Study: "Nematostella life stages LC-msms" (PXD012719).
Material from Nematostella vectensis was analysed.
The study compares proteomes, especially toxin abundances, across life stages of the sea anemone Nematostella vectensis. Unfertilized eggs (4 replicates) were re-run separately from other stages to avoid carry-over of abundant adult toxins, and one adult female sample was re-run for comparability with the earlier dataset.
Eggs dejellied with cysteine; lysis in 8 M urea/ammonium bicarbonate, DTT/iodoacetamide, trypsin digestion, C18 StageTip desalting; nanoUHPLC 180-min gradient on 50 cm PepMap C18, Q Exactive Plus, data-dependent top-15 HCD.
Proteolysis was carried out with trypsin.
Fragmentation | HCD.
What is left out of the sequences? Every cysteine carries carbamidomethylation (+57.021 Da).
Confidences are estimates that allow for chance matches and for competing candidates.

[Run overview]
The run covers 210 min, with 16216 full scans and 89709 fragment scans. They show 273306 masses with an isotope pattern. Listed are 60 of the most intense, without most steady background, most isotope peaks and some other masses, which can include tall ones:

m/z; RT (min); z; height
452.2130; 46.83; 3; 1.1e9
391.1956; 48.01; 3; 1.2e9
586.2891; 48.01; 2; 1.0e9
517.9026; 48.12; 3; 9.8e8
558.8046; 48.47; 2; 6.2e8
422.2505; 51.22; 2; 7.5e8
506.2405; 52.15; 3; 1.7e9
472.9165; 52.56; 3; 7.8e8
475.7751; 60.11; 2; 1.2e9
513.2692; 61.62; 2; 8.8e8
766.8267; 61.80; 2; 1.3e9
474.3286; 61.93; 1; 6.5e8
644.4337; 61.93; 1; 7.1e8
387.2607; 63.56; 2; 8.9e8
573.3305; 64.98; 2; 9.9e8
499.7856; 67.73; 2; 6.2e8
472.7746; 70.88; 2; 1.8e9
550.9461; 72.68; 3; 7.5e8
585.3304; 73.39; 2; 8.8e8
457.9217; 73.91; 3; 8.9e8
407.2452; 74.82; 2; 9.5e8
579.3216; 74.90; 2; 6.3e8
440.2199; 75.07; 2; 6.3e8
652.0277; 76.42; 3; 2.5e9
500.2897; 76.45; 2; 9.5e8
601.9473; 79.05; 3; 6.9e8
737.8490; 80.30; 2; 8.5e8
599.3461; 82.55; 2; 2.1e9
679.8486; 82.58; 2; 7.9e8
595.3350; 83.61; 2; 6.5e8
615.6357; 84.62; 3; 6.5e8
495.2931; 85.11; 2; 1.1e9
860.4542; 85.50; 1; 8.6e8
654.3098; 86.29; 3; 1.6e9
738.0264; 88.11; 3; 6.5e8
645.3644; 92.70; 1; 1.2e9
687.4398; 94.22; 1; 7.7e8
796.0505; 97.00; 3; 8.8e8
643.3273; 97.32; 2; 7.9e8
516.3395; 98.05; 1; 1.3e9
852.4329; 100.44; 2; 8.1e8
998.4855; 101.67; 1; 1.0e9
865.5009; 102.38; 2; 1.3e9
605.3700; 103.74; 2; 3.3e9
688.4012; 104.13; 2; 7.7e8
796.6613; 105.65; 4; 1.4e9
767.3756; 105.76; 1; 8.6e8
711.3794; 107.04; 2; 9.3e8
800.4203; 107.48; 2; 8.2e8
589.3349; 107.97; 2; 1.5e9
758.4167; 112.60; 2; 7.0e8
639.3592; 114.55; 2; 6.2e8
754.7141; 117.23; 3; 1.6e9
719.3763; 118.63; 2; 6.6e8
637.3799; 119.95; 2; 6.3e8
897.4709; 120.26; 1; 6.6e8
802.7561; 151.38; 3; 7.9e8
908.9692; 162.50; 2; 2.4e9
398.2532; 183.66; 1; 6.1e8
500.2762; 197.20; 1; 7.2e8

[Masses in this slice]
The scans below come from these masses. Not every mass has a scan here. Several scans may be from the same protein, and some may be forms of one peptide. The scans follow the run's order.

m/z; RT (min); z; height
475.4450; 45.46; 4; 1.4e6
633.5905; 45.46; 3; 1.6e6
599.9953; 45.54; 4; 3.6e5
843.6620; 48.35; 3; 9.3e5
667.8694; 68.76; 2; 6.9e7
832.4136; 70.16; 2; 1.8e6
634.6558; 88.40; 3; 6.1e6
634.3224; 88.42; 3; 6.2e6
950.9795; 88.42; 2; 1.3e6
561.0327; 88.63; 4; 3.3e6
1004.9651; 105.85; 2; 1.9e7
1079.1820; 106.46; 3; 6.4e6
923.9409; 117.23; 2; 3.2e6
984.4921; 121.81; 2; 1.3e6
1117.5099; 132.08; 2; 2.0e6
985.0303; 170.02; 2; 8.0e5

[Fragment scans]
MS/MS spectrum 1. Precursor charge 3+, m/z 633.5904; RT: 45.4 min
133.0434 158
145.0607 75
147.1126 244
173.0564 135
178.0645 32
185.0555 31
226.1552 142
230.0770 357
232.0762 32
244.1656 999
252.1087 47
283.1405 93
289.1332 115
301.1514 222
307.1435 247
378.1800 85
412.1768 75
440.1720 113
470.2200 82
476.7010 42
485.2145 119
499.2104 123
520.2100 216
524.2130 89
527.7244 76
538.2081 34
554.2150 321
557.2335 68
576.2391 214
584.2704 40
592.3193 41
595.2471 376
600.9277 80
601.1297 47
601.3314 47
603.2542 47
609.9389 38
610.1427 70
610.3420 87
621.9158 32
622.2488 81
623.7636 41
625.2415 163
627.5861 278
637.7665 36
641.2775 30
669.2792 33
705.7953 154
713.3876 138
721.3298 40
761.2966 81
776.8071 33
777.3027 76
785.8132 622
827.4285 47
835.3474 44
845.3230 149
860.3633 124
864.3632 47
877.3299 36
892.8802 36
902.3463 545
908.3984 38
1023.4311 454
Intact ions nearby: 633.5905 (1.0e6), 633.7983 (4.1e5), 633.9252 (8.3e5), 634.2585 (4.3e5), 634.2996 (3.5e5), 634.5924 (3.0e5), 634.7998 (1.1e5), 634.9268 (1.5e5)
Annotation: y13 2+ = 785.8132; y8 = 902.3463; y16 3+ = 595.2471; b3 = 230.0770; parent-H2O 3+ = 627.5861; y2 = 307.1435; y1 = 147.1126; y9 2+ = 520.2100; y15 3+ = 576.2391; y5 = 625.2415; imm C(cam) = 133.0434; y12 2+ = 705.7953; y7 = 845.3230; b2 = 173.0564; b8 = 860.3633; b9 2+ = 499.2104; y2-H2O = 289.1332; y3 = 378.1800; b14 2+ = 761.2966; b10 2+ = 527.7244; y13-NH3 2+ = 777.3027; a2 = 145.0607; y14 3+ = 557.2335; int(HGG) = 252.1087; y14 2+ = 835.3474; b12 2+ = 637.7665; y4 = 538.2081; y13-H2O 2+ = 776.8071; int(CA) = 232.0762
Rank 1: N[Deamidated]GGVCKNEHGGYSCACK (very high, 98%)

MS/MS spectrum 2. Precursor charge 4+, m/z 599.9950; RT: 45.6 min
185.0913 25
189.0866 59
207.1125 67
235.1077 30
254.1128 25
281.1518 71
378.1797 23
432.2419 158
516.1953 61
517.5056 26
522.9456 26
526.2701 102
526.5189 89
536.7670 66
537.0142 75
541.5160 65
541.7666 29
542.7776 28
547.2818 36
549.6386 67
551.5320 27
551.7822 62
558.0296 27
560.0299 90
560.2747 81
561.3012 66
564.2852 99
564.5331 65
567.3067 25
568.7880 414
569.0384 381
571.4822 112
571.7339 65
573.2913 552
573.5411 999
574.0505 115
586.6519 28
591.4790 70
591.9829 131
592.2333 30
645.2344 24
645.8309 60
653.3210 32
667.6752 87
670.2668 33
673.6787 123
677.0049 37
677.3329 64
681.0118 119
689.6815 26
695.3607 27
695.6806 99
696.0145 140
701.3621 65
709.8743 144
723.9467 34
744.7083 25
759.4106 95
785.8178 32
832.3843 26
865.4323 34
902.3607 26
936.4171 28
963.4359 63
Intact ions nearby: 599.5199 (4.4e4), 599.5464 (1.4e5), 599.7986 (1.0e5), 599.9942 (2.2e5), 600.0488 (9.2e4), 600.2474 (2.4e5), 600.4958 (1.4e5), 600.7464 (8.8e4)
Compared with scan 1, the neutral mass is about 498.20 Da heavier. Recurring here: scan 1's y3, y8 and y13 2+.
Annotation: y20 4+ = 571.4822; y20 4+ M+1 = 571.7339; y13 2+ = 785.8178; y8 = 902.3607; y3 = 378.1797
Rank 1: NPCQNGGVCKNEHGGYSCACK (low, 60%)

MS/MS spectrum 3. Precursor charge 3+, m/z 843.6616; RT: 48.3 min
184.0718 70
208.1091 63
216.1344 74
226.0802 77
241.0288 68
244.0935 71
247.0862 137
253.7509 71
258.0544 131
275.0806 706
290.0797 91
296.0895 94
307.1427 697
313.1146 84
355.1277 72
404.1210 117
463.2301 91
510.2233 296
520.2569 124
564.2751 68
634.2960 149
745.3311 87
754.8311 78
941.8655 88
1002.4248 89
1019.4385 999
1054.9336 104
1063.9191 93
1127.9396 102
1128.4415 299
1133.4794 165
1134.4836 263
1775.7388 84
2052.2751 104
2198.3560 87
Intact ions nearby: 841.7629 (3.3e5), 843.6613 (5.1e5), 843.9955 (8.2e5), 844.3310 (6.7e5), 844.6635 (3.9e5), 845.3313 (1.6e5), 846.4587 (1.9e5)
Annotation: y9 = 1019.4385; b2 = 275.0806; y2 = 307.1427; y9 2+ = 510.2233; y10 = 1133.4794; y6 = 634.2960; a2 = 247.0862; b2-NH3 = 258.0544; y5 = 520.2569; b3 = 404.1210; y19 2+ = 1127.9396; y4 = 463.2301; int(CE) = 290.0797; y9-NH3 = 1002.4248; y7-NH3 = 745.3311; y13 2+ = 754.8311; int(SK) = 216.1344; int(QD) = 244.0935
Rank 1: NCEQDMNECSKNPCQNGGVCK (high, 90%)

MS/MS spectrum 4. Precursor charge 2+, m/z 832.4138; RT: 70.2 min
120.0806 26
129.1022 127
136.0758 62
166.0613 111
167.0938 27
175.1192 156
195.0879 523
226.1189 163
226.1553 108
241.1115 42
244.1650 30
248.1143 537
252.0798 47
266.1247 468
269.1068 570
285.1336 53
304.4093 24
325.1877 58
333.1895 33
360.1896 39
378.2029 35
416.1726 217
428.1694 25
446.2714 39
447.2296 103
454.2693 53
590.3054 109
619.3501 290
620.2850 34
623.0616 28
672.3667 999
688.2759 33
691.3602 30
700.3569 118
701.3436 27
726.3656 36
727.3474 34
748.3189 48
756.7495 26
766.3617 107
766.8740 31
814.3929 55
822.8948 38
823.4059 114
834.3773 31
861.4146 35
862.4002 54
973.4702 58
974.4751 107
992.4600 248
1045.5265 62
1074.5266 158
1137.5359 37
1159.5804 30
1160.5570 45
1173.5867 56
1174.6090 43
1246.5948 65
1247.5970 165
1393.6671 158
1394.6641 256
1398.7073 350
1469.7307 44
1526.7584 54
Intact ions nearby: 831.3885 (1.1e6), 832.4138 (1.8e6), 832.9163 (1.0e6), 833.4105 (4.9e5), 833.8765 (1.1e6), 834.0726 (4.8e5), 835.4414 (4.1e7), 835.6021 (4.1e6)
Annotation: y6 = 672.3667; b3-H2O = 248.1143; b2 = 195.0879; b3 = 266.1247; y12 = 1398.7073; b9 = 992.4600; int(PQ) = 226.1189; y9 = 1074.5266; y1 = 175.1192; parent-H2O 2+ = 823.4059; b6 = 590.3054; int(PQV) = 325.1877; y8 = 973.4702; y10 = 1173.5867; y14 = 1526.7584; y13 = 1469.7307; y4 = 446.2714; y13-H2O 2+ = 726.3656; int(PQVTWD) = 727.3474; y3 = 333.1895; b7 = 691.3602; a2 = 167.0938
Rank 1: HGAPQVTWDPELASR (very high, 99%)
Another precursor seems to contribute: MHFSNALLEGDNTGR (2+, m/z 831.38): b2 = 269.1068; b3 = 416.1726; y4 = 447.2296; y7 = 748.3189; y10 = 1045.5265; y13 = 1393.6671

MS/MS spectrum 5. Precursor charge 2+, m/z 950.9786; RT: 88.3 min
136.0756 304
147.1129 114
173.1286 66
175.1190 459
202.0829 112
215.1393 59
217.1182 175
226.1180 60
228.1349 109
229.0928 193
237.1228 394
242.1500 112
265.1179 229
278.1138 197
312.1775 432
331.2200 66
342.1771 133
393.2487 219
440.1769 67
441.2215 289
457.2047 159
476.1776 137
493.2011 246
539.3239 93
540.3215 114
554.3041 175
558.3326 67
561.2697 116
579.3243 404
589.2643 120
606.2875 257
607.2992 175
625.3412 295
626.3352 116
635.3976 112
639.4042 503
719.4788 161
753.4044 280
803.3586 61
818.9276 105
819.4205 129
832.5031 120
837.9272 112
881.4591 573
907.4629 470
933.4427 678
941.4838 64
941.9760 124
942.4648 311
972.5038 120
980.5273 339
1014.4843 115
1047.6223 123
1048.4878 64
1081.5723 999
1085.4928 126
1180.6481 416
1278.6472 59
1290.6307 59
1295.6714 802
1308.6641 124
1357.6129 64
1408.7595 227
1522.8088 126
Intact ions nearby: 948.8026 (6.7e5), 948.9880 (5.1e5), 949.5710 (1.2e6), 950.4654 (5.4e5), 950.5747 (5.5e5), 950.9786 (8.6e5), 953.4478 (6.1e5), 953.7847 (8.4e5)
Annotation: y9 = 1081.5723; y11 = 1295.6714; y7 = 881.4591; y1 = 175.1190; y2 = 312.1775; y10 = 1180.6481; a2 = 237.1228; y8 = 980.5273; parent-NH3 2+ = 942.4648; imm Y = 136.0756; y5 = 625.3412; y3 = 441.2215; y6 = 753.4044; b5 = 606.2875; b4 = 493.2011; b2 = 265.1179; y12 = 1408.7595; int(YN) = 278.1138; int(NN) = 229.0928; y4 = 554.3041; int(NNLD) = 457.2047; b4-NH3 = 476.1776; int(NNL) = 342.1771; y13 = 1522.8088; parent-H2O 2+ = 941.9760; b5-NH3 = 589.2643; int(NL) = 228.1349; y14 2+ = 818.9276; b7-NH3 = 803.3586; y11-NH3 = 1278.6472
Rank 1: TYNNLDVTVQQALEHR (very high, 99%)

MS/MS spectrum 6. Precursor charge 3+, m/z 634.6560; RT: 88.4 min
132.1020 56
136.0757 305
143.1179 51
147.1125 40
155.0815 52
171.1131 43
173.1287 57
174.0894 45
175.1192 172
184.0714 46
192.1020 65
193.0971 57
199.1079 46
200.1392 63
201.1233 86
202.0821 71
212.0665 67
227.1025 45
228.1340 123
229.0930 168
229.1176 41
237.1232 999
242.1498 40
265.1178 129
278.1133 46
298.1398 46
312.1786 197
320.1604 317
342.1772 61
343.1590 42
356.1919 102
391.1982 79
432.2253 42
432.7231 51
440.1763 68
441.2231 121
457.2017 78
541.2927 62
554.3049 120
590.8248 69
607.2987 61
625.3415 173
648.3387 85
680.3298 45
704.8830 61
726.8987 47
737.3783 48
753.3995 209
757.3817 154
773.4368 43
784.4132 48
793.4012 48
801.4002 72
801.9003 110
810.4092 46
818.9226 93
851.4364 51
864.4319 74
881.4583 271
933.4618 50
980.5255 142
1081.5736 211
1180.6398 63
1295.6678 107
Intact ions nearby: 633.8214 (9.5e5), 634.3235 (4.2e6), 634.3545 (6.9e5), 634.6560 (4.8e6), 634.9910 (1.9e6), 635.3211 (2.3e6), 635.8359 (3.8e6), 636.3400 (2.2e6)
Annotation: a2 = 237.1232; imm Y = 136.0757; y7 = 881.4583; y9 = 1081.5736; y6 = 753.3995; y2 = 312.1786; y5 = 625.3415; y1 = 175.1192; int(NN) = 229.0930; y8 = 980.5255; b2 = 265.1178; int(NL) = 228.1340; y3 = 441.2231; y4 = 554.3049; y11 = 1295.6678; int(VQQ) = 356.1919; y14 2+ = 818.9226; int(VT) = 201.1233; y11 2+ = 648.3387; int(NNLD) = 457.2017; y7-NH3 = 864.4319; y10 2+ = 590.8248; int(NL-CO) = 200.1392; y10 = 1180.6398; y9 2+ = 541.2927; y12 2+ = 704.8830; int(NNL) = 342.1772; int(VT-CO) = 173.1287; y7-NH3 2+ = 432.7231; y14-NH3 2+ = 810.4092; int(YN) = 278.1133; int(NLD) = 343.1590; y7-H2O 2+ = 432.2253; int(LD) = 229.1176
Rank 1: TYNNLDVTVQQALEHR isolated at M+1 (very high, 99%)

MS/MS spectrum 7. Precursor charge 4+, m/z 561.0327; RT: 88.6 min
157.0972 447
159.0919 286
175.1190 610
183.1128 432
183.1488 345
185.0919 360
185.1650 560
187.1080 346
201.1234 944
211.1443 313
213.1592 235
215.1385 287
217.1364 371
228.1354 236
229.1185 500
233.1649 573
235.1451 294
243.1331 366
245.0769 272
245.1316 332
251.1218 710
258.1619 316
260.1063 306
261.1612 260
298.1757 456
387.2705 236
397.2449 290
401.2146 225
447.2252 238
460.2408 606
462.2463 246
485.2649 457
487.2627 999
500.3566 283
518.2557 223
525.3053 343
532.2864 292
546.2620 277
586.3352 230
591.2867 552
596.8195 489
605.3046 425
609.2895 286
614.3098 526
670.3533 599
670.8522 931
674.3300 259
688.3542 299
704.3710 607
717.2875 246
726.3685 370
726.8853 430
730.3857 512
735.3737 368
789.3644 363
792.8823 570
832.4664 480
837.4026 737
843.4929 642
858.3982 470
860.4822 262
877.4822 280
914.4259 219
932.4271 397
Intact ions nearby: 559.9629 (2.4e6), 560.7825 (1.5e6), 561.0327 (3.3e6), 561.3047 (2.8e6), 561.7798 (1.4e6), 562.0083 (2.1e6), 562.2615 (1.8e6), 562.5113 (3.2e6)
Annotation: y10 2+ = 670.8522; y1 = 175.1190; y5 = 704.3710; y12 2+ = 792.8823; y4 = 591.2867; y9 2+ = 614.3098; y6 = 832.4664; y13 2+ = 858.3982; y7 2+ = 485.2649; b3 = 298.1757; a2 = 157.0972; y9-H2O 2+ = 605.3046; y11-H2O 2+ = 726.3685; y11 2+ = 735.3737; b2 = 185.0919; b5 = 525.3053; b4 = 397.2449; imm W = 159.0919; y3 = 462.2463
Rank 1: SPLVQMDELEEHKIETWR isolated at M+1 (very high, 99%)

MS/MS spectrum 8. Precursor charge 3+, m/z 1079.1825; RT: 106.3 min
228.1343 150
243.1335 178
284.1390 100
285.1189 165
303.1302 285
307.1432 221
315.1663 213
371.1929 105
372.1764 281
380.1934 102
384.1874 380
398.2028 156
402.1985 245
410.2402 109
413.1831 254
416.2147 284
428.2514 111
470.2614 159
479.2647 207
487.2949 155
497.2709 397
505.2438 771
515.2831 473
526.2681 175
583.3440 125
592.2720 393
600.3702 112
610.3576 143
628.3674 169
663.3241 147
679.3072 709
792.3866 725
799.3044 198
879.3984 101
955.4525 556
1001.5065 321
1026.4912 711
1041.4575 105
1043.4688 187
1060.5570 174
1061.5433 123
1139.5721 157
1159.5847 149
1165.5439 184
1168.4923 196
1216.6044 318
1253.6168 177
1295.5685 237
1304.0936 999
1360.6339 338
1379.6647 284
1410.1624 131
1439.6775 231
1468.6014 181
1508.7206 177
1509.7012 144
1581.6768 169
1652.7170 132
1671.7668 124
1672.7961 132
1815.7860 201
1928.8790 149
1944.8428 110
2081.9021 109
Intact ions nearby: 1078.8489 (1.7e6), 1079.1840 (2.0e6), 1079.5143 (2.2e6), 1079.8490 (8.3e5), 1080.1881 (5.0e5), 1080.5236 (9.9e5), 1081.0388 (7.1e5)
Annotation: y23 2+ = 1304.0936; y4 = 505.2438; y7 = 792.3866; y9 = 1026.4912; y6 = 679.3072; y8 = 955.4525; b6 = 515.2831; b6-H2O = 497.2709; y5 = 592.2720; y24 2+ = 1360.6339; int(SSGA) = 303.1302; b5 = 416.2147; int(PWE) = 413.1831; y23-NH3 2+ = 1295.5685; y13 = 1439.6775; y2 = 307.1432; int(SGAV) = 315.1663; y17 = 1815.7860; int(EI) = 243.1335; y28-H2O 2+ = 1508.7206; y11 = 1253.6168; int(LPWE) = 526.2681; b7 = 628.3674; y10 = 1139.5721; b5-H2O = 398.2028; int(NI) = 228.1343; int(PWEIH) = 663.3241; b7-H2O = 610.3576; y25 2+ = 1410.1624; a7 = 600.3702; y18 = 1944.8428; y19 = 2081.9021; y19 2+ = 1041.4575; int(EIH) = 380.1934; int(PW) = 284.1390
Rank 1: LSSGAVLPWEIHESSSDGENIAYLSSPTCK isolated at M+1 (very high, 99%)

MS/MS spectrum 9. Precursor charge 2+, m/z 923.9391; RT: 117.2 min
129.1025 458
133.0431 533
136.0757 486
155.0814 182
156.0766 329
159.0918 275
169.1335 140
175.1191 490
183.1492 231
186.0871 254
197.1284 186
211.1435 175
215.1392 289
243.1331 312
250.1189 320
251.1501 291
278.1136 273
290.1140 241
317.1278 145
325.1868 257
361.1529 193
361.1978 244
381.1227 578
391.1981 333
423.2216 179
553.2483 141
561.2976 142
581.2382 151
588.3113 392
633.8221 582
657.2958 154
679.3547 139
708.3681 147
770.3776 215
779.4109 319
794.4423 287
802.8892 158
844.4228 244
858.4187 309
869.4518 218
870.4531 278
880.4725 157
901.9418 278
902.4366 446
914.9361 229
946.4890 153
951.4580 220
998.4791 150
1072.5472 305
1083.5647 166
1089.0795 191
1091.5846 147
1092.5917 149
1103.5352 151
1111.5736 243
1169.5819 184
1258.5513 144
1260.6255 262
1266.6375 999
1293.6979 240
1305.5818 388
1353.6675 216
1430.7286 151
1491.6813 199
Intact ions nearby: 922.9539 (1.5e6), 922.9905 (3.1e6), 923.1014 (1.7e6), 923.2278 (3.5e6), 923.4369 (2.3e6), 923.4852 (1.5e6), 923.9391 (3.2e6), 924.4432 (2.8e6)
Annotation: y11 = 1266.6375; y11 2+ = 633.8221; b3 = 381.1227; imm C(cam) = 133.0431; imm Y = 136.0757; y1 = 156.0766; y2-H2O = 251.1501; y7 = 844.4228; parent-H2O 2+ = 914.9361; y12 = 1353.6675; int(CLS) = 361.1529; y10 = 1169.5819; int(PPDL) = 423.2216; b5 = 581.2382
Rank 1: GYCLSPPDLPDSYLLH (high, 90%)

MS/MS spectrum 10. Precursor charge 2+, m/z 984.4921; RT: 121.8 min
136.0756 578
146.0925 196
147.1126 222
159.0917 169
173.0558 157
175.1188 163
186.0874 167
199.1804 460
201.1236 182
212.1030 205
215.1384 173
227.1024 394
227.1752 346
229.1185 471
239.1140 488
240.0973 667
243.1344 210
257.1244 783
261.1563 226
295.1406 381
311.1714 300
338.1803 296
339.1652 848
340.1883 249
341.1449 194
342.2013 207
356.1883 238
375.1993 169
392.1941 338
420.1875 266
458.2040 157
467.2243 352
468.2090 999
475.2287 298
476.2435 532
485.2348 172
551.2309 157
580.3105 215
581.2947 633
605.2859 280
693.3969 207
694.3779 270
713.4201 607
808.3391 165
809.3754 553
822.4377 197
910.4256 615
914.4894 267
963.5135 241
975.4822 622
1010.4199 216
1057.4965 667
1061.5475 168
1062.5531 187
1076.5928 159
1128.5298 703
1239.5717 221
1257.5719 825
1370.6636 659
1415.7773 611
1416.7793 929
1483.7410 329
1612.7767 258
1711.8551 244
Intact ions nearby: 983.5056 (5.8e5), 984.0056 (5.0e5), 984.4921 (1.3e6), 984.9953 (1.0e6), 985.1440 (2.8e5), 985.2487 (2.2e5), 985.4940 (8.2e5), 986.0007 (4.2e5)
Annotation: b4-NH3 = 468.2090; b3-NH3 = 339.1652; y11 = 1257.5719; b2 = 257.1244; y10 = 1128.5298; y9 = 1057.4965; b2-NH3 = 240.0973; y12 = 1370.6636; b5-NH3 = 581.2947; parent-H2O 2+ = 975.4822; y8 = 910.4256; y7 = 809.3754; y4 = 476.2435; b2-H2O = 239.1140; int(VE) = 229.1185; int(LL-CO) = 199.1804; b4-H2O = 467.2243; int(LL) = 227.1752; y13 = 1483.7410; b3-H2O = 338.1803; y5 = 605.2859; b6-NH3 = 694.3779; y14 = 1612.7767; y15 = 1711.8551; b3 = 356.1883; y2 = 261.1563; y1 = 147.1126; y11-H2O = 1239.5717; b5-H2O = 580.3105; int(EL) = 243.1344; int(VEL) = 342.2013; b6-H2O = 693.3969; b7-H2O = 822.4377; int(VE-CO) = 201.1236; int(EL-CO) = 215.1384; b4 = 485.2348; y3 = 375.1993
Rank 1: QQVELLEAFTGFETNNK (very high, 99%)

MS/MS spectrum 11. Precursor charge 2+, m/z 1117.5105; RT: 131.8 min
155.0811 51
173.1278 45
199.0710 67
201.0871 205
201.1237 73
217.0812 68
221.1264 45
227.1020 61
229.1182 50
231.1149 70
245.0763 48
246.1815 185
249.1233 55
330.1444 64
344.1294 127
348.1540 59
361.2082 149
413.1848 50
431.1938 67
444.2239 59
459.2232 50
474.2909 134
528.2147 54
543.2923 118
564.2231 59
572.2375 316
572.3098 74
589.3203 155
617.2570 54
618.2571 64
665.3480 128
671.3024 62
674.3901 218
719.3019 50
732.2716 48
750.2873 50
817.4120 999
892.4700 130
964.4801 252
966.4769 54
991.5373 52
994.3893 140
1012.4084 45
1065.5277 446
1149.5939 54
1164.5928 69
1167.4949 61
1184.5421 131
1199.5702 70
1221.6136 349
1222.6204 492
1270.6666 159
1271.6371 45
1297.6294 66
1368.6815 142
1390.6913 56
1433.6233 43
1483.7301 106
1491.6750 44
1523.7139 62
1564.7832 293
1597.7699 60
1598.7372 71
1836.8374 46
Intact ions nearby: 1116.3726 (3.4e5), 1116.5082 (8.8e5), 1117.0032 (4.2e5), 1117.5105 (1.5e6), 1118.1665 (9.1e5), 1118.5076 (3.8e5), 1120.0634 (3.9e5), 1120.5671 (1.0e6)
Annotation: y7 = 817.4120; y11 M+1 = 1222.6204; y9 = 1065.5277; y11 = 1221.6136; int(PMDLD) = 572.2375; y8 = 964.4801; b2 = 201.0871; y2 = 246.1815; y5 = 589.3203; y3 = 361.2082; y12 = 1368.6815; b9-H2O = 994.3893; y4 = 474.2909; int(PMD) = 344.1294; y13 = 1483.7301; int(VT) = 201.1237; y14 = 1598.7372; int(FT-H2O) = 231.1149; y10 = 1164.5928; int(TD) = 217.0812; int(TD-H2O) = 199.0710; b4-H2O = 431.1938; b6-H2O M+1 = 618.2571; b3-H2O = 330.1444; int(PMDLDV) = 671.3024; b5 = 564.2231; b3 = 348.1540; int(FT) = 249.1233; b6-H2O = 617.2570; int(DL) = 229.1182; b7 = 750.2873; b7-H2O = 732.2716; int(VT-CO) = 173.1278; int(FT-CO) = 221.1264
Rank 1: EAFTDADN[Deamidated]FGVTFPMDLDVK isolated at M+1 (low, 55%); alternatively EAFTDADNFGVTFPMDLDVK isolated at M+2 (very low, 35%)
The 1 Da shift has two readings: isotope or deamidation.

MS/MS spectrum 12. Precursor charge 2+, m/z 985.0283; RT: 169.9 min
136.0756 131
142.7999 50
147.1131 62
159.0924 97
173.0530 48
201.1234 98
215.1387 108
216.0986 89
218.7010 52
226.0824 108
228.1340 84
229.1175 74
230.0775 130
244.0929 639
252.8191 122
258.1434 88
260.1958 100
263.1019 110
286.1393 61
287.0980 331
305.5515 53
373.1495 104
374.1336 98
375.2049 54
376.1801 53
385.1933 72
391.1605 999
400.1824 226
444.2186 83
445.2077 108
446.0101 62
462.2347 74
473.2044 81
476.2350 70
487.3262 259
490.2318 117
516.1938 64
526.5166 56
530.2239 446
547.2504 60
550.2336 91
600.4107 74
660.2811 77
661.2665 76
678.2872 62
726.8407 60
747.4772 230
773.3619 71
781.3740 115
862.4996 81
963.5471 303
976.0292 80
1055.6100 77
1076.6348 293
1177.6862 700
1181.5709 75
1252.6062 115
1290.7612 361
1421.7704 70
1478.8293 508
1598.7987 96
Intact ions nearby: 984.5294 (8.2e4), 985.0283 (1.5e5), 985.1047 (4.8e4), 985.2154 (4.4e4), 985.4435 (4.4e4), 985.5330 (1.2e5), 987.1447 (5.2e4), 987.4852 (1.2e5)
Annotation: b3 = 391.1605; y10 = 1177.6862; b2 = 244.0929; y13 = 1478.8293; b5-NH3 = 530.2239; y11 = 1290.7612; y8 = 963.5471; y9 = 1076.6348; y4 = 487.3262; y6 = 747.4772; b4 = 490.2318; int(DF) = 263.1019; int(LT) = 215.1387; b2-H2O = 226.0824; b3-H2O = 373.1495; y2 = 260.1958; b3-NH3 = 374.1336; a2 = 216.0986; int(IN) = 228.1340; b4-NH3 = 473.2044; y7 = 862.4996; parent-NH3 2+ = 976.0292; b6-H2O = 660.2811; b6-NH3 = 661.2665; y5 = 600.4107; a4 = 462.2347; b7-H2O = 773.3619; b6 = 678.2872; y1 = 147.1131; b5 = 547.2504; int(FIN) = 375.2049
Rank 1: QDFVGMLTITDFINILK isolated at M+1 (very high, 99%)

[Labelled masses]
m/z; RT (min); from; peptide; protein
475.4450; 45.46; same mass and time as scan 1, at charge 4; N[Deamidated]GGVCKNEHGGYSCACK; EGF-like domain-containing protein (A7RHH9)
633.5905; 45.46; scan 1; N[Deamidated]GGVCKNEHGGYSCACK; EGF-like domain-containing protein (A7RHH9)
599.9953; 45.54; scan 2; NPCQNGGVCKNEHGGYSCACK (uncertain); EGF-like domain-containing protein (A7RHH9), if the peptide is right
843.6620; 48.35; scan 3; NCEQDMNECSKNPCQNGGVCK; EGF-like domain-containing protein (A7RHH9)
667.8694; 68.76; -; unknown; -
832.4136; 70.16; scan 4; HGAPQVTWDPELASR; SCP domain-containing protein (A7SLN4)
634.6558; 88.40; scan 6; TYNNLDVTVQQALEHR isolated at M+1; CBS domain-containing protein (A7RXK5)
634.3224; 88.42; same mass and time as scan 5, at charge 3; TYNNLDVTVQQALEHR; CBS domain-containing protein (A7RXK5)
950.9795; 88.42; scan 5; TYNNLDVTVQQALEHR; CBS domain-containing protein (A7RXK5)
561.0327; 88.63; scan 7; SPLVQMDELEEHKIETWR isolated at M+1; CBS domain-containing protein (A7RXK5)
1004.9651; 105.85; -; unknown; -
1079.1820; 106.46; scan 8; LSSGAVLPWEIHESSSDGENIAYLSSPTCK isolated at M+1; SCP domain-containing protein (A7SLN4)
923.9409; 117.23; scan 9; GYCLSPPDLPDSYLLH; SCP domain-containing protein (A7SLN4)
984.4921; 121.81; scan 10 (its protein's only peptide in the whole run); QQVELLEAFTGFETNNK; Rho termination factor-like N-terminal domain-containing protein (A7RR56) (rests on one peptide)
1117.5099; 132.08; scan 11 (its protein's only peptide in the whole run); EAFTDADN[Deamidated]FGVTFPMDLDVK isolated at M+1 (uncertain); Rho termination factor-like N-terminal domain-containing protein (A7RR56) (rests on one peptide)
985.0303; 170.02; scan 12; QDFVGMLTITDFINILK isolated at M+1; CBS domain-containing protein (A7RXK5)

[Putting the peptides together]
- Scans 1 and 3: 2 peptides of EGF-like domain-containing protein (NEMVEDRAFT_v1g197208, A7RHH9). These scans cover residues 227-243 and 1098-1118 of its 1576 residues. Scan 2 may belong here too.
- Scans 4, 8 and 9: 3 peptides of SCP domain-containing protein (NEMVEDRAFT_v1g214199, A7SLN4). These scans cover residues 44-58, 66-95 and 112-127 of its 168 residues.
- Scans 5, 6, 7 and 12: 3 peptides of CBS domain-containing protein (NEMVEDRAFT_v1g163878, A7RXK5). These scans cover residues 222-238, 243-260 and 396-411 of its 470 residues.
- Scans 10 and 11: 2 peptides of Rho termination factor-like N-terminal domain-containing protein (NEMVEDRAFT_v1g232141, A7RR56). These scans cover residues 100-116 and 257-276 of its 1617 residues.